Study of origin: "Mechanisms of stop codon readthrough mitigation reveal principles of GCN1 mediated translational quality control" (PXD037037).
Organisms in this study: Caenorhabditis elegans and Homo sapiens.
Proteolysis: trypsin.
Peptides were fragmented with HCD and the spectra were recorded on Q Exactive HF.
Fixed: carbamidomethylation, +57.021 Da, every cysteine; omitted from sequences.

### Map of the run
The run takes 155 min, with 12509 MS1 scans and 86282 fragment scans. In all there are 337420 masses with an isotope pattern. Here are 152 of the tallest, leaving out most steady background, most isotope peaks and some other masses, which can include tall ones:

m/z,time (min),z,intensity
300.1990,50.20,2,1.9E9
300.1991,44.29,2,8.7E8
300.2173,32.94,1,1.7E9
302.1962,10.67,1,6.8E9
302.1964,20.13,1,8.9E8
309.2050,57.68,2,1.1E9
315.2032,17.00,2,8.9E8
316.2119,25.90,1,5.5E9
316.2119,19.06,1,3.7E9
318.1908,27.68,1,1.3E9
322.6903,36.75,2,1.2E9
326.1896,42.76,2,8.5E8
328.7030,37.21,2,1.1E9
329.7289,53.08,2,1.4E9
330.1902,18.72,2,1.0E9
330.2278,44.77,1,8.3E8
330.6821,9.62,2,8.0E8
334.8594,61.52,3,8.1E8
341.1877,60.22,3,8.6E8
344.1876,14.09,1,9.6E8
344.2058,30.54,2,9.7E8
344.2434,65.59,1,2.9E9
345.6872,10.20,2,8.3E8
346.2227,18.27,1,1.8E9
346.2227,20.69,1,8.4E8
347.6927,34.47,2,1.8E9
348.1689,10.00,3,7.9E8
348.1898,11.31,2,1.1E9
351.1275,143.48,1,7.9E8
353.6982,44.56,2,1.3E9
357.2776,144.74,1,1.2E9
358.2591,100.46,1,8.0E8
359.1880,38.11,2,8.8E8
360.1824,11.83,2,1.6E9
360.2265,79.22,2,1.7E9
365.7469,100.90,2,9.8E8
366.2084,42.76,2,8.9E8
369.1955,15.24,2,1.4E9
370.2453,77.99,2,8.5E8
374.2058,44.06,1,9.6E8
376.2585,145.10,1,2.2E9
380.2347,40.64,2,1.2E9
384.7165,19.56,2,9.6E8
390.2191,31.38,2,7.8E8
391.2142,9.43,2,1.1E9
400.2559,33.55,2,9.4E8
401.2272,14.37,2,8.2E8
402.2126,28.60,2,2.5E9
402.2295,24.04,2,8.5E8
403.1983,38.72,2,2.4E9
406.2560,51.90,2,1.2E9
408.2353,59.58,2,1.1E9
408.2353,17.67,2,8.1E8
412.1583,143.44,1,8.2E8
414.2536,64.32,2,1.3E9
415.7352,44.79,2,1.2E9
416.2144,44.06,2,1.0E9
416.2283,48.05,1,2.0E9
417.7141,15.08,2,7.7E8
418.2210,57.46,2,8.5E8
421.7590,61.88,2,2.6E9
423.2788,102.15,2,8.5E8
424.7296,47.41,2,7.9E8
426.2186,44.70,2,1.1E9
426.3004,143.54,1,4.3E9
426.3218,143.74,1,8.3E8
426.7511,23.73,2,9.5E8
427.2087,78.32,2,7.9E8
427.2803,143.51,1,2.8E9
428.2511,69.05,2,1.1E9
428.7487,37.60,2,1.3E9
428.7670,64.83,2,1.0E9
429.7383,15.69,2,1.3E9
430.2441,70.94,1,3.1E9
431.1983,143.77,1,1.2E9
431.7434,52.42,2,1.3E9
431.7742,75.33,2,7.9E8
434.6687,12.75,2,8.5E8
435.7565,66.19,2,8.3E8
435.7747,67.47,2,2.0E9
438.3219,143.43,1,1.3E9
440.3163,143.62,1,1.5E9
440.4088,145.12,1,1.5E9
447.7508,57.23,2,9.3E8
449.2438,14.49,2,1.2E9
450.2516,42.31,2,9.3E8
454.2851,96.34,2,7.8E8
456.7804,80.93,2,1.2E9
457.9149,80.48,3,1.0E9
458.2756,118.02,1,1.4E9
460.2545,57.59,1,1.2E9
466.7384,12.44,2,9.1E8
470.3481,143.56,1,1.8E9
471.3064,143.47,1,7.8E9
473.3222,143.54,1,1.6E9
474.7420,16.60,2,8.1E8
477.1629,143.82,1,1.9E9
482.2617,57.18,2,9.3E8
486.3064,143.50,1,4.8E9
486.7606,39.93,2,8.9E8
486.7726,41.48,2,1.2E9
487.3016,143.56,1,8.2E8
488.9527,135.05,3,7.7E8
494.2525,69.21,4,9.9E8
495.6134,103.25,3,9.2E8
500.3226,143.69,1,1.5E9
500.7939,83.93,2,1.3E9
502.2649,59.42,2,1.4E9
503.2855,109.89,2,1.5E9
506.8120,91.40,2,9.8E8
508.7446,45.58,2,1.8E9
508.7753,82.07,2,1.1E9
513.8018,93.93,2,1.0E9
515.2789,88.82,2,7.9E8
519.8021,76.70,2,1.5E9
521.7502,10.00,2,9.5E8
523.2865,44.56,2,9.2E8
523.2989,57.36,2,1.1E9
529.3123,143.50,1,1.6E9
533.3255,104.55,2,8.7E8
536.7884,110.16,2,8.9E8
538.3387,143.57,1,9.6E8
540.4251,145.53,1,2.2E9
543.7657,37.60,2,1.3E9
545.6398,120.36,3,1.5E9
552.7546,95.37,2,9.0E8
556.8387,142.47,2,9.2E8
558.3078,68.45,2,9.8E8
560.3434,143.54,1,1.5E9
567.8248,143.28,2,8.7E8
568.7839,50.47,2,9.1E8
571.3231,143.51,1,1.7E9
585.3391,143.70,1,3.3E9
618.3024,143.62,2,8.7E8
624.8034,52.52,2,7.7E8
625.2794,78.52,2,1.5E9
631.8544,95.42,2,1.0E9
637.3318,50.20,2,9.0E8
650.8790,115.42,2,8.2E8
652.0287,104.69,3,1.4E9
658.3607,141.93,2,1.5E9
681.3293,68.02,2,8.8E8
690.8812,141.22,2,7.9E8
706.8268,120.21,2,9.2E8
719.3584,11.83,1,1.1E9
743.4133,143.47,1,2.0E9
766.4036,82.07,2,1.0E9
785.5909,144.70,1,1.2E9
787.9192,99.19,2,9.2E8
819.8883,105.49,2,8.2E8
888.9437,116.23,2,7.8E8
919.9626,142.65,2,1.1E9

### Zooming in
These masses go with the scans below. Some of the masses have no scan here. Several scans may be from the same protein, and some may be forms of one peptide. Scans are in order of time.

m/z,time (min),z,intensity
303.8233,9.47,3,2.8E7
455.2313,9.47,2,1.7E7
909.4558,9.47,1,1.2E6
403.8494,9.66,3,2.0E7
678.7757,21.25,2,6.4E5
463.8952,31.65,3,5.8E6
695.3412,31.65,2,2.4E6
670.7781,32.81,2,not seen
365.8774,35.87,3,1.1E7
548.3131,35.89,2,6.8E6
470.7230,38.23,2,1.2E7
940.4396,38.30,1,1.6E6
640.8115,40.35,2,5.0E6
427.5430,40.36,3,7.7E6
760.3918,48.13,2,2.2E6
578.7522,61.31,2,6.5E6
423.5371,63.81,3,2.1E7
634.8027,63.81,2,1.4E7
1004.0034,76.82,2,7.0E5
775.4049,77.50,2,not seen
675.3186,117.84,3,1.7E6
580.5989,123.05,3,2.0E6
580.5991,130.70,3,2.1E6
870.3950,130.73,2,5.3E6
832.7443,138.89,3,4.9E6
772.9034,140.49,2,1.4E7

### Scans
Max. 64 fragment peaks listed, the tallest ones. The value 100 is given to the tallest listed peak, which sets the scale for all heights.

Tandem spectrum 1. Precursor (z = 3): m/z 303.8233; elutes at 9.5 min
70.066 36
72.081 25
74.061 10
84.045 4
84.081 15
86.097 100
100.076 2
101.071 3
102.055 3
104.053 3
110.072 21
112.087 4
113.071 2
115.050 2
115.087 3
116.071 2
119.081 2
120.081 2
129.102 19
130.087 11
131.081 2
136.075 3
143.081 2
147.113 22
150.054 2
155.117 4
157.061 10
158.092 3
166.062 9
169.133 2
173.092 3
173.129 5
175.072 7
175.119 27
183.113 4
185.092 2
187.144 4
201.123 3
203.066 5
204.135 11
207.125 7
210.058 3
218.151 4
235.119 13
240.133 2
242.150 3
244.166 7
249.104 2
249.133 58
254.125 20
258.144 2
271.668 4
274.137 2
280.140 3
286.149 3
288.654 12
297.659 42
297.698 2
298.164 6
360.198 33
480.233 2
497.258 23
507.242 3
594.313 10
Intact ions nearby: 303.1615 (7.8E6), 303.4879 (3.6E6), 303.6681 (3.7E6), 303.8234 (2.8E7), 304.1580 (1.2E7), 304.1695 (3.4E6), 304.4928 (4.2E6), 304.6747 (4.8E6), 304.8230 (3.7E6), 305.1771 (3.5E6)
Identified fragments:
  175.12 y1 +R
  360.20 y3 +GQ
  497.26 y4 +H
  249.13 y4 2+
  594.31 y5 +P
  297.66 y5 2+
  201.12 b2 +LS
  158.09 y1-NH3
  286.15 y2-NH3
  480.23 y4-NH3
  183.11 b2-H2O
  173.13 a2
  175.07 SD-CO internal
  203.07 SD internal
  207.13 PH-CO internal
  235.12 PH internal
  70.07 immonium P
  84.05 immonium Q-NH3
  86.10 immonium L/I
  101.07 immonium Q
  110.07 immonium H
  112.09 immonium R-NH3
Candidate peptides:
#1 LSDPHGQR | secure, 99%

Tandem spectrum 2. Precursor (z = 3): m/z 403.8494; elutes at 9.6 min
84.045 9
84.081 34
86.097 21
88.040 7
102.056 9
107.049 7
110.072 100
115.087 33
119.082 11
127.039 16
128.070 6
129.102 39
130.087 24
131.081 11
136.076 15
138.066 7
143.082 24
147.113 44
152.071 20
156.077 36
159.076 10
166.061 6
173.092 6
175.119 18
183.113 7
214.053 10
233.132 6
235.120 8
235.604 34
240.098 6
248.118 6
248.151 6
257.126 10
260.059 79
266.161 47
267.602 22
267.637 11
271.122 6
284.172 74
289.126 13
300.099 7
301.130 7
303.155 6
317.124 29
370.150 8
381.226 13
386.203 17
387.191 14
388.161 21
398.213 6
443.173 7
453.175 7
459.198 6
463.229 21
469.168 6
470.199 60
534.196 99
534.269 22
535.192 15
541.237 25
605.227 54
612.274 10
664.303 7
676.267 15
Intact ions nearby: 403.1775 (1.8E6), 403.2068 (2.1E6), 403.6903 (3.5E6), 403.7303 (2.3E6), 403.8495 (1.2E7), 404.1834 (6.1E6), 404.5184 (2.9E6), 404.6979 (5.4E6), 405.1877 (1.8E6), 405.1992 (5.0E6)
Identified fragments: no ion series assigned
Candidate peptides: no reliable match

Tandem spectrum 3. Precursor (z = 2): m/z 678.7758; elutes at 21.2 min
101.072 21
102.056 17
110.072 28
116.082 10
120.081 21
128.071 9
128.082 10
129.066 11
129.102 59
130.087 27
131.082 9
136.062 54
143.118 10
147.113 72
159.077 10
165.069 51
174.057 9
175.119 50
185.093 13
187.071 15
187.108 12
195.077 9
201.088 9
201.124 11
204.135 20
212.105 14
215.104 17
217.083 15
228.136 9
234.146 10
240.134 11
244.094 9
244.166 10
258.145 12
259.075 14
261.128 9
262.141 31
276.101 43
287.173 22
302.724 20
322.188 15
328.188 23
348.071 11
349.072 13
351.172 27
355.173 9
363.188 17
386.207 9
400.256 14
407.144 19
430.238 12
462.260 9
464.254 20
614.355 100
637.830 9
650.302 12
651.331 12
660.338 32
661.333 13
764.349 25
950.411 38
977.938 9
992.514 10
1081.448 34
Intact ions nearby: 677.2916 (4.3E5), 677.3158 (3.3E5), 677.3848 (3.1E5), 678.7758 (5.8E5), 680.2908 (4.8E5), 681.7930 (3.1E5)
Identified fragments:
  147.11 y1 +K
  262.14 y2 +D
  650.30 y6
  764.35 y8 +GG
  950.41 y10 +GE
  1081.45 y11 +M
  276.10 b2 +M[+15.9949]Q
  407.14 b3 +M
  129.10 y1-H2O
  130.09 y1-NH3
  430.24 y4-H2O
  212.11 b2-CH4SO
  259.08 b2-NH3
  244.09 GEG internal
  101.07 immonium Q
  102.06 immonium E
Candidate peptides:
#1 M[+15.9949]QMGEGGDSSVDK | secure, 99%

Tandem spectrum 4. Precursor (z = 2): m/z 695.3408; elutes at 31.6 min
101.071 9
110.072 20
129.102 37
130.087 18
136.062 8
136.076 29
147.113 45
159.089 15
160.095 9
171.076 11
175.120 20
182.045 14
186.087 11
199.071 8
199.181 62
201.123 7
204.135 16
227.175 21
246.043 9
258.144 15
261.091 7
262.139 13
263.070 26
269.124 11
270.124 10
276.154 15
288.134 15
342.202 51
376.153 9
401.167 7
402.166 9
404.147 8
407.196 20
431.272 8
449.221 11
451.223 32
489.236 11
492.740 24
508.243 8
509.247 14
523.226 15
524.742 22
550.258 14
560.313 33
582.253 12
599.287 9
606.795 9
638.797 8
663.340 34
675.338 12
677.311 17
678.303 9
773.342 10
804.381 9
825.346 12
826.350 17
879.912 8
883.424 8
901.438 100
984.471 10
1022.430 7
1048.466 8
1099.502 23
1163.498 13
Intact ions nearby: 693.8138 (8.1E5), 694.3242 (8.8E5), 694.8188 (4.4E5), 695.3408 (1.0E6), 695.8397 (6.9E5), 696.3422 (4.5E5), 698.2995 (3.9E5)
Identified fragments:
  147.11 y1 +K
  431.27 y3 +RQ
  560.31 y4 +E
  675.34 y5 +D
  804.38 y6 +E
  901.44 y7 +P
  451.22 y7 2+
  1048.47 y8 +M[+15.9949]
  524.74 y8 2+
  1163.50 y9 +D
  582.25 y9 2+
  638.80 y10 2+ +L
  227.18 b2 +LL
  342.20 b3 +D
  489.24 b4 +M[+15.9949]
  129.10 y1-H2O
  130.09 y1-NH3
  258.14 y2-NH3
  883.42 y7-H2O
  984.47 y8-CH4SO
  492.74 y8-CH4SO 2+
  1099.50 y9-CH4SO
  550.26 y9-CH4SO 2+
  606.80 y10-CH4SO 2+
  199.18 a2
  663.34 parent-CH4SO 2+
  263.07 DM[+15.9949] internal
  376.15 LDM[+15.9949] internal
  101.07 immonium Q
Candidate peptides:
#1 LLDM[+15.9949]PEDERQK | secure, 99%

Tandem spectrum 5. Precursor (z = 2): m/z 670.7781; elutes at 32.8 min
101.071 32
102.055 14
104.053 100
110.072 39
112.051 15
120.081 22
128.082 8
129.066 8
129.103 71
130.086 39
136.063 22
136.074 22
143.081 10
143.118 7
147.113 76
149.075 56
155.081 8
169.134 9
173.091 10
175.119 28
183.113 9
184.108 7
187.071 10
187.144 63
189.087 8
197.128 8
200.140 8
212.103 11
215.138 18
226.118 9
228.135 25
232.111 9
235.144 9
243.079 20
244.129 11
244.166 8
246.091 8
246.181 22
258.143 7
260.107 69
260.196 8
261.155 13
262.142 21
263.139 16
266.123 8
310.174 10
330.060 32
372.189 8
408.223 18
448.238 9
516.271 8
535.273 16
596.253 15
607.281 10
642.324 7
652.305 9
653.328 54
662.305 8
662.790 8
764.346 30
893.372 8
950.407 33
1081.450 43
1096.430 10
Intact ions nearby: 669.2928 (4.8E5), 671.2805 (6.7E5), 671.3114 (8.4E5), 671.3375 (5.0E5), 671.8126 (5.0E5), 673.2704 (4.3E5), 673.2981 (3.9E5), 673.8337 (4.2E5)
Relative to scan 3, this peptide measures about 16.00 Da lighter. Shared peaks include that scan's y1, y2, y8, y10 and y11. Shifted by that mass: scan 3's b2 to 260.11.
Identified fragments:
  147.11 y1 +K
  262.14 y2 +D
  448.24 y4 +SV
  535.27 y5 +S
  764.35 y8 +GGD
  950.41 y10 +GE
  1081.45 y11 +M
  260.11 b2 +MQ
  129.10 y1-H2O
  130.09 y1-NH3
  244.13 y2-H2O
  596.25 y12-H2O 2+
  243.08 b2-NH3
  232.11 a2
  101.07 immonium Q
  102.06 immonium E
  104.05 immonium M
Candidate peptides:
#1 MQMGEGGDSSVDK | secure, 99%

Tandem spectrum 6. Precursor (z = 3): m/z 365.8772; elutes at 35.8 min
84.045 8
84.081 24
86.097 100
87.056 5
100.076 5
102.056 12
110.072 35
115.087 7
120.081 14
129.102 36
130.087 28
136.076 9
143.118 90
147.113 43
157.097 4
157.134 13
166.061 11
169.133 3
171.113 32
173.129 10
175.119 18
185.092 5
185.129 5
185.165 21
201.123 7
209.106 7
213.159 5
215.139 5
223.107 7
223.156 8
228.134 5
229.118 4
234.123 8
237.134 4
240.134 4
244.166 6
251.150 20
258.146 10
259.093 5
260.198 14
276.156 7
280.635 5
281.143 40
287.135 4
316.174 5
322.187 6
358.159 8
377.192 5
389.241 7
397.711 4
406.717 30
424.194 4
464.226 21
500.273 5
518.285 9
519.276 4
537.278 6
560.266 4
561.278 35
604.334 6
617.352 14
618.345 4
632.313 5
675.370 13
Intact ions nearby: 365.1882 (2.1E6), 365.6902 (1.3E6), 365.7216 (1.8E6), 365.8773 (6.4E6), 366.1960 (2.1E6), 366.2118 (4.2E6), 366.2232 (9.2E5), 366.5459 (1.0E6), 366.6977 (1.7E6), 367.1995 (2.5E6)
Identified fragments:
  147.11 y1 +K
  276.16 y2 +E
  389.24 y3 +L
  604.33 y5 +TN
  675.37 y6 +A
  406.72 y7 2+ +H
  171.11 b2 +AV
  129.10 y1-H2O
  130.09 y1-NH3
  258.15 y2-H2O
  397.71 y7-H2O 2+
  143.12 a2
  185.17 VL-CO internal
  209.11 HA internal
  213.16 VL internal
  223.16 LH-CO internal
  228.13 NL internal
  251.15 LH internal
  287.14 ATN internal
  322.19 LHA internal
  424.19 HATN internal
  84.05 immonium E-H2O
  84.08 immonium K-NH3
  86.10 immonium L/I
  87.06 immonium N
  102.06 immonium E
  110.07 immonium H
Candidate peptides:
#1 AVLHATNLEK | secure, 99%

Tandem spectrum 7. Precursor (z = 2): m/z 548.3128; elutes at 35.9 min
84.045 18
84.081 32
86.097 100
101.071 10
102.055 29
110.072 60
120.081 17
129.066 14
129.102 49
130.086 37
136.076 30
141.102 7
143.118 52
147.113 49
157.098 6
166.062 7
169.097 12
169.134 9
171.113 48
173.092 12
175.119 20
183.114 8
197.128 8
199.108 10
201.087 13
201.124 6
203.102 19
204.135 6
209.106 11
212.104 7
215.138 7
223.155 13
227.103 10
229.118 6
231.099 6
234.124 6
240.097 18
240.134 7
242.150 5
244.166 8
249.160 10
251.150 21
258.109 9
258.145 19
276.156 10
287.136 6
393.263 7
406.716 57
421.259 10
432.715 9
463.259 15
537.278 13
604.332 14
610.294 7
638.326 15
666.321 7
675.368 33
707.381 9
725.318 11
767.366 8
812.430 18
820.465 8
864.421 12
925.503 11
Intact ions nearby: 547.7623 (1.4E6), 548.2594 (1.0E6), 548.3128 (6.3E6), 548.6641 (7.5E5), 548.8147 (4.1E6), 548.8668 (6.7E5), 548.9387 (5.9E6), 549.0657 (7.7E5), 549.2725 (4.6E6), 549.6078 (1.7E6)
The same neutral mass as scan 6, at another charge and at about the same time. The peaks in common include scan 6's b2, y1, y2, y5, y6 and y7 2+.
Identified fragments:
  147.11 y1 +K
  276.16 y2 +E
  604.33 y5 +TNL
  675.37 y6 +A
  812.43 y7 +H
  406.72 y7 2+
  925.50 y8 +L
  463.26 y8 2+
  171.11 b2 +AV
  421.26 b4 +LH
  707.38 b7 +ATN
  820.47 b8 +L
  129.10 y1-H2O
  130.09 y1-NH3
  258.15 y2-H2O
  143.12 a2
  393.26 a4
  173.09 AT internal
  209.11 HA internal
  223.16 LH-CO internal
  251.15 LH internal
  287.14 ATN internal
  84.05 immonium E-H2O
  84.08 immonium K-NH3
  86.10 immonium L/I
  102.06 immonium E
  110.07 immonium H
Candidate peptides:
#1 AVLHATNLEK | secure, 99%

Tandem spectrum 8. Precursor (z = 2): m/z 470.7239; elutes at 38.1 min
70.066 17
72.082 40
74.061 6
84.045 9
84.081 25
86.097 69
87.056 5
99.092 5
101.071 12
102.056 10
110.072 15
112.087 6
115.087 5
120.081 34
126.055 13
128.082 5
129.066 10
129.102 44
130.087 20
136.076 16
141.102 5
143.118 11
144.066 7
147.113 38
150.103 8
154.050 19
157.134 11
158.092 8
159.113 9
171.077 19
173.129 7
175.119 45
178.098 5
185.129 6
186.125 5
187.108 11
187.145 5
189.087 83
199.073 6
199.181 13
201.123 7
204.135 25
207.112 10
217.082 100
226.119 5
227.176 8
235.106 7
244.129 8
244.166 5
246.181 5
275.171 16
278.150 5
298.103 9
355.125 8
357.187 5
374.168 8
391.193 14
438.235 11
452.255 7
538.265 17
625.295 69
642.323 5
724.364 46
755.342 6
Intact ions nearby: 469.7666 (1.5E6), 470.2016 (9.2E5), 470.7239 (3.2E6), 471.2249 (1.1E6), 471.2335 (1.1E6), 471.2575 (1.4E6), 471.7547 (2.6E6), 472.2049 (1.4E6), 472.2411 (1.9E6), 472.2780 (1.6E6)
Identified fragments:
  175.12 y1 +R
  391.19 y3 +SE
  538.27 y4 +F
  625.30 y5 +S
  724.36 y6 +V
  217.08 b2 +SE
  158.09 y1-NH3
  374.17 y3-NH3
  199.07 b2-H2O
  189.09 a2
  159.11 VS-CO internal
  187.11 VS internal
  207.11 SF-CO internal
  235.11 SF internal
  72.08 immonium V
  84.05 immonium E-H2O
  102.06 immonium E
  112.09 immonium R-NH3
  120.08 immonium F
Candidate peptides:
#1 SEVSFSER | secure, 99%

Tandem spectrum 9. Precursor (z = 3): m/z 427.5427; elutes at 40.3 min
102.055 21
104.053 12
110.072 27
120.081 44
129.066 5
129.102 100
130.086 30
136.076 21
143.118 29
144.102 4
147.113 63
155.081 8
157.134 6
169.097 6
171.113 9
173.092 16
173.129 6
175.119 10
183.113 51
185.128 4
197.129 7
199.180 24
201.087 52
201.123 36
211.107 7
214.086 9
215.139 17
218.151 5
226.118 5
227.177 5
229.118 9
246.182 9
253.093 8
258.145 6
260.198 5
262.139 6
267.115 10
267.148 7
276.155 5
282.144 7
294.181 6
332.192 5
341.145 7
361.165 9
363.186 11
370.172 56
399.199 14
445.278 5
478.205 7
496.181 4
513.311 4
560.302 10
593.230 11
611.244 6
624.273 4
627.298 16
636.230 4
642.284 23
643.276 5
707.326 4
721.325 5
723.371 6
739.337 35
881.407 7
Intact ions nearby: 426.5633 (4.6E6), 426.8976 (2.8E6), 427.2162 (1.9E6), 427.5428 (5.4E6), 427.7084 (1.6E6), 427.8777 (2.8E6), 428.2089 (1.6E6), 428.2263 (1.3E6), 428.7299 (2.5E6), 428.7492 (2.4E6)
Identified fragments:
  147.11 y1 +K
  262.14 y2 +D
  399.20 y3 +H
  642.28 y6 +GAD
  739.34 y7 +P
  370.17 y7 2+
  229.12 b2 +EV
  129.10 y1-H2O
  130.09 y1-NH3
  624.27 y6-H2O
  721.33 y7-H2O
  361.17 y7-H2O 2+
  211.11 b2-H2O
  282.14 b3-H2O
  102.06 a1
  201.12 a2
  226.12 PGA internal
  341.15 PGAD internal
  478.21 PGADH internal
  593.23 PGADHD internal
  110.07 immonium H
Candidate peptides:
#1 EVAEIPGADHDK | secure, 99%

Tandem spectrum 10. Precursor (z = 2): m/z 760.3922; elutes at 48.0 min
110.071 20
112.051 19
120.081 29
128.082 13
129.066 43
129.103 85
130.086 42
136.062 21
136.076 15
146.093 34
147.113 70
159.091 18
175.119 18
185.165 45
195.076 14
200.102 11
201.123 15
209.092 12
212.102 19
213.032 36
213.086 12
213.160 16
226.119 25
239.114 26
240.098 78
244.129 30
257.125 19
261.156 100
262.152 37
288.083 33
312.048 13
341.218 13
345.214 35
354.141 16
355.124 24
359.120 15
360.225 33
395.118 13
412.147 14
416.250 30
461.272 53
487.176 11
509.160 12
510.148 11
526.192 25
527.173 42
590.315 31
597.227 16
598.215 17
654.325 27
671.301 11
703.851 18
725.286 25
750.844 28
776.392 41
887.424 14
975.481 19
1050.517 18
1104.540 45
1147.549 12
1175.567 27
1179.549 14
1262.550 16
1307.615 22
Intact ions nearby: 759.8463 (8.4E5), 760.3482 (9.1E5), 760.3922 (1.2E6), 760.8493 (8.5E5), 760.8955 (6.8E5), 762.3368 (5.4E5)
Identified fragments:
  147.11 y1 +K
  345.21 y3 +PT
  416.25 y4 +A
  1050.52 y9
  1179.55 y10 +E
  1307.62 y11 +Q
  654.33 y11 2+
  703.85 y12 2+ +V
  213.16 b2 +IV
  341.22 b3 +Q
  1104.54 b9
  1175.57 b10 +A
  129.10 y1-H2O
  130.09 y1-NH3
  185.17 a2
  120.08 immonium F
Candidate peptides:
#1 IVQESERFDAPTK | secure, 99%
Apparently also in the isolation window: QQDGDAQWETVNK (2+, m/z 759.85): b2 257.13, y2 261.16, y3 360.23, y4 461.27, y5 590.32, y6 776.39

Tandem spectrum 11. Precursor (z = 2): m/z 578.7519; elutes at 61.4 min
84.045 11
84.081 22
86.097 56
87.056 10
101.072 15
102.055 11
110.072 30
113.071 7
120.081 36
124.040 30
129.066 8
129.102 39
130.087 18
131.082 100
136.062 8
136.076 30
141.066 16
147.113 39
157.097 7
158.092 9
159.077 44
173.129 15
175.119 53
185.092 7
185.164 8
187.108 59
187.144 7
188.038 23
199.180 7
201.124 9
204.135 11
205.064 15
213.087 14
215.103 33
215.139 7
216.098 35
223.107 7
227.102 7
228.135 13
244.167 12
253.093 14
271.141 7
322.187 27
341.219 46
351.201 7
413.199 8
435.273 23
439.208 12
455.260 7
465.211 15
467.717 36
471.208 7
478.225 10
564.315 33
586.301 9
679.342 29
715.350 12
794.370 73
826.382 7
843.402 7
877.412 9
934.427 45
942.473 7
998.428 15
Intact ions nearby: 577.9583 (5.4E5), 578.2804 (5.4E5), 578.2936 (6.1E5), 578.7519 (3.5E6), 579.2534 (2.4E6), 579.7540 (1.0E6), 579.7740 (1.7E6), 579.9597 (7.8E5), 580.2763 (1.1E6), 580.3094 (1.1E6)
Identified fragments:
  175.12 y1 +R
  322.19 y2 +F
  435.27 y3 +L
  564.32 y4 +E
  679.34 y5 +D
  794.37 y6 +D
  471.21 y7 2+ +M[+15.9949]
  998.43 y8 +G
  159.08 b2 +SA
  216.10 b3 +G
  158.09 y1-NH3
  877.41 y7-CH4SO
  439.21 y7-CH4SO 2+
  934.43 y8-CH4SO
  141.07 b2-H2O
  131.08 a2
  101.07 AG-CO internal
  129.07 AG internal
  205.06 GM[+15.9949] internal
  84.05 immonium E-H2O
  86.10 immonium L/I
  102.06 immonium E
  120.08 immonium F
Candidate peptides:
#1 SAGM[+15.9949]DDELFR | secure, 99%

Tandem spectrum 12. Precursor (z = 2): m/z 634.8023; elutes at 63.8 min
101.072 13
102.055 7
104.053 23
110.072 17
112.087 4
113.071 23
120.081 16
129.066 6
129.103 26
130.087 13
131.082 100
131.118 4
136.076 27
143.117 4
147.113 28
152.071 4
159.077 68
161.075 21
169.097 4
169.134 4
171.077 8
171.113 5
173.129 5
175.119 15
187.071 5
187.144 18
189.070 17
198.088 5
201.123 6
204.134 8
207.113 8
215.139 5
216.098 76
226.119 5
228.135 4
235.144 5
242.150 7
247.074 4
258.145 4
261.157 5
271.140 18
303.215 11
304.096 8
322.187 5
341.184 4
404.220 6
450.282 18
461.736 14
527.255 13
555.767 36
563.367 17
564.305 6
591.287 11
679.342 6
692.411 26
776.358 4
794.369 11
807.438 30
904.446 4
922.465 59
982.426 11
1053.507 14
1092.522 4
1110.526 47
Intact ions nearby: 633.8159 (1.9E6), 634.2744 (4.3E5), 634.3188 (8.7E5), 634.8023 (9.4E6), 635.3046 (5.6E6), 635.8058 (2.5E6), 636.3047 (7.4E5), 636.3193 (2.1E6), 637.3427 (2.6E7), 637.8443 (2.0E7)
Relative to scan 11, the neutral mass is about 112.10 Da heavier. The peaks in common include that scan's b2 and b3. Moved by the same mass, divided by the ion's charge: that scan's y7 2+ to 527.26 (y8 2+ here), y8 to 1110.53 (y9 here).
Identified fragments:
  147.11 y1 +K
  303.22 y2 +R
  450.28 y3 +F
  563.37 y4 +L
  692.41 y5 +E
  807.44 y6 +D
  404.22 y6 2+
  922.47 y7 +D
  461.74 y7 2+
  1053.51 y8 +M
  527.26 y8 2+
  1110.53 y9 +G
  555.77 y9 2+
  591.29 y10 2+ +A
  159.08 b2 +SA
  216.10 b3 +G
  129.10 y1-H2O
  130.09 y1-NH3
  904.45 y7-H2O
  1092.52 y9-H2O
  198.09 b3-H2O
  131.08 a2
  101.07 AG-CO internal
  129.07 AG internal
  161.08 GM-CO internal
  189.07 GM internal
  247.07 MD internal
  304.10 GMD internal
  102.06 immonium E
  104.05 immonium M
  112.09 immonium R-NH3
  120.08 immonium F
Candidate peptides:
#1 SAGMDDELFRK | secure, 99%

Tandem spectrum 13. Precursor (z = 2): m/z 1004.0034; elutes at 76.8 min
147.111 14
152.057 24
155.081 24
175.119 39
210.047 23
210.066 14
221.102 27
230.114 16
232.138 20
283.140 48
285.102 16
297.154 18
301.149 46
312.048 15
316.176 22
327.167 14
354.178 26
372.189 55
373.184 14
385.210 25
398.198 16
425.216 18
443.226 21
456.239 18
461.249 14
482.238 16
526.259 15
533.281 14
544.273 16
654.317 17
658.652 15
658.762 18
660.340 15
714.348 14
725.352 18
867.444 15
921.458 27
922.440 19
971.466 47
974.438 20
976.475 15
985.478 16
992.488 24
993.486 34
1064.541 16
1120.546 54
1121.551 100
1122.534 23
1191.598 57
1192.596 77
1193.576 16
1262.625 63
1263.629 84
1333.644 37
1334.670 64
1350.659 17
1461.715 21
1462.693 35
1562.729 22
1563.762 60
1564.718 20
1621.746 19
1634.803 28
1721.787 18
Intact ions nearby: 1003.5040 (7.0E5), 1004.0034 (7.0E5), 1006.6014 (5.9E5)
Identified fragments:
  175.12 y1 +R
  232.14 y2 +G
  461.25 y4 +TQ
  660.34 y6 +QA
  921.46 y8 +FN
  992.49 y9 +A
  1120.55 y11 +GA
  1191.60 y12 +A
  1262.63 y13 +A
  1333.64 y14 +A
  1461.72 y15 +Q
  301.15 b3 +ATQ
  372.19 b4 +A
  443.23 b5 +A
  544.27 b6 +T
  155.08 b2-H2O
  283.14 b3-H2O
  354.18 b4-H2O
  425.22 b5-H2O
  526.26 b6-H2O
  654.32 b7-H2O
  725.35 b8-H2O
  867.44 b10-H2O
  993.49 y9 13C
  1121.55 y11 13C
  1192.60 y12 13C
  1263.63 y13 13C
Candidate peptides:
#1 ATQAATQAAAGAAFNQATQGR isolated at M+2 | secure, 99%

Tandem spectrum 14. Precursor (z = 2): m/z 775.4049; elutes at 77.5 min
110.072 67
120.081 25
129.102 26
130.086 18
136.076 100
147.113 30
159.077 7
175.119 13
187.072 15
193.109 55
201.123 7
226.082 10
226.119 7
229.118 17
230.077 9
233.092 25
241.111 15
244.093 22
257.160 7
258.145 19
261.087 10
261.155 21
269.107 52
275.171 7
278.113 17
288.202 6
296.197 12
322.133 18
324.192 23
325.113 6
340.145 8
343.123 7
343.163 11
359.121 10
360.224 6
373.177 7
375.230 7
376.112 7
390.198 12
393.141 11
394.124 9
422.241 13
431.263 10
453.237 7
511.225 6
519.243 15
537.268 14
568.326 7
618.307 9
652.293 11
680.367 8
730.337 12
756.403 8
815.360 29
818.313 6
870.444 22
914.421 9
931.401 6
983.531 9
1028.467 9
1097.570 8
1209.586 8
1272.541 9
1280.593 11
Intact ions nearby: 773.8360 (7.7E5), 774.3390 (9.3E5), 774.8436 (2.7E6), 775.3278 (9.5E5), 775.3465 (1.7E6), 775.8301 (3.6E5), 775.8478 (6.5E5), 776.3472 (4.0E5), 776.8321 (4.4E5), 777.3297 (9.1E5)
Identified fragments:
  147.11 y1 +K
  261.16 y2 +N
  360.22 y3 +V
  431.26 y4 +A
  568.33 y5 +H
  756.40 y7 +ST
  870.44 y8 +N
  983.53 y9 +I
  1097.57 y10 +N
  324.19 b3 +[-17.0265]-QLV
  453.24 b4 +E
  680.37 b6 +NI
  129.10 y1-H2O
  130.09 y1-NH3
  1209.59 y11-NH3
  296.20 a3
  343.16 VEN internal
  110.07 immonium H
Candidate peptides:
#1 [-17.0265]-QLVENINSTHAVNK | secure, 99%
Apparently also in the isolation window: YNDENVYDDFQK (2+, m/z 775.33): y2 275.17, b2 278.11, b3 393.14, y3 422.24, y4 537.27, y5 652.29, y6 815.36, y8 1028.47, y10 1272.54

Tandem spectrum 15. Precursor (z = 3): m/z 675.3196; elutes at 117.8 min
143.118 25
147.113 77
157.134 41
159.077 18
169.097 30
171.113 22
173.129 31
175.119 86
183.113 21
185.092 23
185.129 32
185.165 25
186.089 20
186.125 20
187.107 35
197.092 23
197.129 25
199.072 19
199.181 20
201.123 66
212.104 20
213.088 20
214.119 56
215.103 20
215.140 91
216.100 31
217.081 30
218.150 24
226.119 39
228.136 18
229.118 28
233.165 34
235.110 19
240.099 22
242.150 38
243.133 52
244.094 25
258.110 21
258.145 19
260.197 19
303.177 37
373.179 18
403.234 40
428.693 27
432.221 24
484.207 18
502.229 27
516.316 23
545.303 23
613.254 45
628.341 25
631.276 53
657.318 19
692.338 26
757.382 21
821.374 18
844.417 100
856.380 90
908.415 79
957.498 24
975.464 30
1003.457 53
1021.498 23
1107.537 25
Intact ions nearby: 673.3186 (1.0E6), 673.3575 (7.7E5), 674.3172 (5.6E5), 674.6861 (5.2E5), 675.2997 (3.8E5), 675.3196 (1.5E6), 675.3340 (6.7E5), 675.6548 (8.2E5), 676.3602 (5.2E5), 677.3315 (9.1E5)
Identified fragments:
  175.12 y1 +R
  303.18 y2 +Q
  432.22 y3 +E
  545.30 y4 +I
  692.34 y5 +M[+15.9949]
  821.37 y6 +E
  908.42 y7 +S
  1021.50 y8 +I
  631.28 b5
  856.38 b7 +PQ
  428.69 b7 2+
  1003.46 b8 +F
  502.23 b8 2+
  628.34 y5-CH4SO
  757.38 y6-CH4SO
  844.42 y7-CH4SO
  957.50 y8-CH4SO
  213.09 b2-H2O
  613.25 b5-H2O
Candidate peptides:
#1 ETREDPQFISEM[+15.9949]IEQR | secure, 99%

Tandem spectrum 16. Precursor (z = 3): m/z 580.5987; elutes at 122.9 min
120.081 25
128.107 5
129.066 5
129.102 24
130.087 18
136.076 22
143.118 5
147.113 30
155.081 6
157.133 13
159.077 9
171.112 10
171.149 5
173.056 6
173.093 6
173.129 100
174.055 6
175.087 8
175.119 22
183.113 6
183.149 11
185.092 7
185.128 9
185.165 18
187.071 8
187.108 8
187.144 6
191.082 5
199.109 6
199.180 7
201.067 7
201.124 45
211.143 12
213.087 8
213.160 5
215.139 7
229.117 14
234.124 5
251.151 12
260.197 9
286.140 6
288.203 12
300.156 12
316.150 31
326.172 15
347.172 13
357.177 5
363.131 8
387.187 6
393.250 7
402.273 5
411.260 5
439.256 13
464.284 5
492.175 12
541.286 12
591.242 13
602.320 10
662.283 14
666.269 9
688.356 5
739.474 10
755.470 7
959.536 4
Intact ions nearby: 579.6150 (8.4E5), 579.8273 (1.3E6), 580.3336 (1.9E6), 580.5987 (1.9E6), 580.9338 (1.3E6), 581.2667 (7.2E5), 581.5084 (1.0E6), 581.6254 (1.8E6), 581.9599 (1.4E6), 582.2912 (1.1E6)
Identified fragments:
  147.11 y1 +K
  666.27 y5
  363.13 b3 +M[+15.9949]SQ
  492.18 b4 +E
  591.24 b5 +V
  662.28 b6 +A
  129.10 y1-H2O
  130.09 y1-NH3
  347.17 y2-H2O
Candidate peptides:
#1 M[+15.9949]SQEVAIDALGDEW[+31.9898]K | uncertain, 40%

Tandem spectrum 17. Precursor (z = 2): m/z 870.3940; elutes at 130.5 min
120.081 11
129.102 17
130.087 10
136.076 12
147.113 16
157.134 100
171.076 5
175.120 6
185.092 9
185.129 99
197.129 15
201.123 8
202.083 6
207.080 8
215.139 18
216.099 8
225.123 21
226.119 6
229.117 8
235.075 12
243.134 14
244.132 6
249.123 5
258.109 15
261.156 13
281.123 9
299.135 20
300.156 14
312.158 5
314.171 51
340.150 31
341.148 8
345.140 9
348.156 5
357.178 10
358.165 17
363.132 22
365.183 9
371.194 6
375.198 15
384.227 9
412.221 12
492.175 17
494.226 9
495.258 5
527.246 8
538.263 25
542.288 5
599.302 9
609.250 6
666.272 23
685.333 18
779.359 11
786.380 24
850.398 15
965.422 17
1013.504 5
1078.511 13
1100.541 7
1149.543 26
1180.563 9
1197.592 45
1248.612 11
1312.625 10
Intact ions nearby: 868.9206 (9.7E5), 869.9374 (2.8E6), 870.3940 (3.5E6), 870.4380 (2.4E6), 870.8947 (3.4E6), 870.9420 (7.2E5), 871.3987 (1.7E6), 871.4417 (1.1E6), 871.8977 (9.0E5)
Identified fragments:
  147.11 y1 +K
  365.18 y2 +W[+31.9898]
  494.23 y3 +E
  609.25 y4 +D
  666.27 y5 +G
  779.36 y6 +L
  850.40 y7 +A
  965.42 y8 +D
  1078.51 y9 +I
  1149.54 y10 +A
  1248.61 y11 +V
  235.08 b2 +M[+15.9949]S
  363.13 b3 +Q
  492.18 b4 +E
  129.10 y1-H2O
  130.09 y1-NH3
  348.16 y2-NH3
  171.08 b2-CH4SO
  299.14 b3-CH4SO
  527.25 b5-CH4SO
  207.08 a2
  300.16 EVA internal
  345.14 SQE internal
  357.18 QEV internal
  371.19 AIDA internal
Candidate peptides:
#1 M[+15.9949]SQEVAIDALGDEW[+31.9898]K | probable, 90%

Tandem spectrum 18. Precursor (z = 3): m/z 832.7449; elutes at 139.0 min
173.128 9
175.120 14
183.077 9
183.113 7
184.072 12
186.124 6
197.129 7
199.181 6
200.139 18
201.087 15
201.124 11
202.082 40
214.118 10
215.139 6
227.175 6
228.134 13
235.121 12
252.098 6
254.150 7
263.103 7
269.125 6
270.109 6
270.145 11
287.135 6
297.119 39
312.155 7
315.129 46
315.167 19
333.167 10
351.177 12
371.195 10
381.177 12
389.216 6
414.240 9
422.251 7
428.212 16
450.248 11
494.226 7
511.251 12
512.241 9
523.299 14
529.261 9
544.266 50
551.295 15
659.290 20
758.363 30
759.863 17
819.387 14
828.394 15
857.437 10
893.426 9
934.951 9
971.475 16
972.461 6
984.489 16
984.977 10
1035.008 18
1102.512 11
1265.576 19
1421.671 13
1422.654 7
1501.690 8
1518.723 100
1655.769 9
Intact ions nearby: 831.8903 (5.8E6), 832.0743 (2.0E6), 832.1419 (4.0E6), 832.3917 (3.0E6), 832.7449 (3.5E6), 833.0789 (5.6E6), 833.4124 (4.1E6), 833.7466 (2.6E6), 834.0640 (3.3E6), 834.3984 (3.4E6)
Identified fragments:
  175.12 y1 +R
  544.27 y4 +THM
  659.29 y5 +D
  758.36 y6 +V
  857.44 y7 +V
  971.48 y8 +N
  1102.51 y9 +M
  1265.58 y10 +Y
  1421.67 y12 +GV
  1518.72 y13 +P
  759.86 y13 2+
  1655.77 y14 +H
  828.39 y14 2+
  934.95 y16 2+ +NV
  984.49 y17 2+ +V
  1035.01 y18 2+ +T
  201.09 b2 +[+42.0106]-AS
  315.13 b3 +N
  428.21 b4 +L
  529.26 b5 +T
  1501.69 y13-NH3
  819.39 y14-H2O 2+
  183.08 b2-H2O
  297.12 b3-H2O
  511.25 b5-H2O
  512.24 b5-NH3
  287.14 a3
  173.13 TV-CO internal
  183.11 TV-H2O internal
  184.07 SN-H2O internal
  186.12 VN-CO internal
  197.13 LT-H2O internal
  200.14 NL-CO internal
  201.12 TV internal
  202.08 SN internal
  214.12 VN internal
  215.14 LT internal
  228.13 NL internal
  235.12 HP internal
  254.15 PGV internal
  315.17 SNL internal
  351.18 NVH internal
  450.25 VNVH internal
Candidate peptides:
#1 [+42.0106]-ASNLTVNVHPGVYMNVVDTHMR | secure, 99%

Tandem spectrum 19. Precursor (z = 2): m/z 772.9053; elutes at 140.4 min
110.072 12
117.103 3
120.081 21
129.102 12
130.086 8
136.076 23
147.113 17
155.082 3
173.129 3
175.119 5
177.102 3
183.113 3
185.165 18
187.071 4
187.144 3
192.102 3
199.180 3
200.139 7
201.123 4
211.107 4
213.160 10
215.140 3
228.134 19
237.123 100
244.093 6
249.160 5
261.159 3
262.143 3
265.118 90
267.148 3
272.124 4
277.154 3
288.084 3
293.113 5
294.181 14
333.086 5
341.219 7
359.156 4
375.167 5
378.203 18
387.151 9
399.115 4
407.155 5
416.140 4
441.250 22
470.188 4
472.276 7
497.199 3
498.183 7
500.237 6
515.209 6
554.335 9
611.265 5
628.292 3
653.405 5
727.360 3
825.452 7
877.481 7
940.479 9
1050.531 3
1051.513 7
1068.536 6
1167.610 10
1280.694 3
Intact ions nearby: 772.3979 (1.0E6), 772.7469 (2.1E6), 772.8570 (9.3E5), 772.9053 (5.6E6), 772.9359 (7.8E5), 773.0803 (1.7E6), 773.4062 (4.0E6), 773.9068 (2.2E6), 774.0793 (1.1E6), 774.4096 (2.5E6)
Identified fragments:
  147.11 y1 +K
  294.18 y2 +F
  441.25 y3 +F
  554.34 y4 +I
  653.41 y5 +V
  825.45 y7 +GD
  940.48 y8 +D
  1068.54 y9 +Q
  1167.61 y10 +V
  1280.69 y11 +I
  265.12 b2 +TY
  378.20 b3 +I
  129.10 y1-H2O
  130.09 y1-NH3
  277.15 y2-NH3
  1050.53 y9-H2O
  1051.51 y9-NH3
  237.12 a2
  185.17 IV-CO internal
  200.14 VQ-CO internal
  213.16 IV internal
  228.13 VQ internal
  244.09 QD internal
  261.16 IF internal
  272.12 GDV internal
  288.08 DGD internal
  341.22 IVQ internal
  387.15 DGDV internal
  416.14 QDGD internal
  120.08 immonium F
  136.08 immonium Y
Candidate peptides:
#1 TYIVQDGDVIFFK | secure, 99%

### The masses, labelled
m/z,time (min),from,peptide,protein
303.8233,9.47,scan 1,LSDPHGQR,cup-15
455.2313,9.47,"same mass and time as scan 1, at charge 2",LSDPHGQR,cup-15
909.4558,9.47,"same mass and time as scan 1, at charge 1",LSDPHGQR,cup-15
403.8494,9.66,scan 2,not assigned,-
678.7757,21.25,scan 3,M[+15.9949]QMGEGGDSSVDK,srpa-68
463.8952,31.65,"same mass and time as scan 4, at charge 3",LLDM[+15.9949]PEDERQK,ola-1
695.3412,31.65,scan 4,LLDM[+15.9949]PEDERQK,ola-1
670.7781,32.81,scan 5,MQMGEGGDSSVDK,srpa-68
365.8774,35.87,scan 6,AVLHATNLEK,srpa-68
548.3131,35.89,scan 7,AVLHATNLEK,srpa-68
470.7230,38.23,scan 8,SEVSFSER,cup-15
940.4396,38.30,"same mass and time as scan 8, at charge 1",SEVSFSER,cup-15
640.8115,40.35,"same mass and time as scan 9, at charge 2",EVAEIPGADHDK,srpa-68
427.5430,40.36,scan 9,EVAEIPGADHDK,srpa-68
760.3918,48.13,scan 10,IVQESERFDAPTK,srpa-68
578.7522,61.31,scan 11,SAGM[+15.9949]DDELFR,scm-1
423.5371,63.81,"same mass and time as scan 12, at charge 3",SAGMDDELFRK,scm-1
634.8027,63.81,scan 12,SAGMDDELFRK,scm-1
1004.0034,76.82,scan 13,ATQAATQAAAGAAFNQATQGR isolated at M+2,scm-1
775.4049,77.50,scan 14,[-17.0265]-QLVENINSTHAVNK,CCHC-type domain-containing protein (Q93513)
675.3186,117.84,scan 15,ETREDPQFISEM[+15.9949]IEQR,CCHC-type domain-containing protein (Q93513)
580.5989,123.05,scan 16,M[+15.9949]SQEVAIDALGDEW[+31.9898]K (only a guess),"rps-6, if the peptide is right"
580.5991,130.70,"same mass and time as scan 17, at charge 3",M[+15.9949]SQEVAIDALGDEW[+31.9898]K,rps-6
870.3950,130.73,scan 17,M[+15.9949]SQEVAIDALGDEW[+31.9898]K,rps-6
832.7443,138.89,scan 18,[+42.0106]-ASNLTVNVHPGVYMNVVDTHMR,eif-3.F
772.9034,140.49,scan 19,TYIVQDGDVIFFK,ola-1

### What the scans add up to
- Scans 1 and 8: 2 peptides of Coelomocyte uptake defective protein 15 (cup-15, Q09322). These scans cover residues 146-153 and 282-289 of its 322 residues.
- Scans 3, 5, 6, 7, 9 and 10: 4 peptides of Signal recognition particle subunit SRP68 (srpa-68, Q20822). These scans cover residues 131-153, 240-252 and 391-402 of its 622 residues.
- Scans 4 and 19: 2 peptides of Obg-like ATPase 1 (ola-1, P91917). These scans cover residues 268-278 and 371-383 of its 395 residues.
- Scans 11, 12 and 13: 3 peptides of Secretory carrier-associated membrane protein (scm-1, G5EED5). These scans cover residues 64-74 and 314-334 of its 335 residues.
- Scans 14 and 15: 2 peptides of CCHC-type domain-containing protein (CELE_F15D4.5, Q93513). These scans cover residues 66-81 and 257-270 of its 491 residues.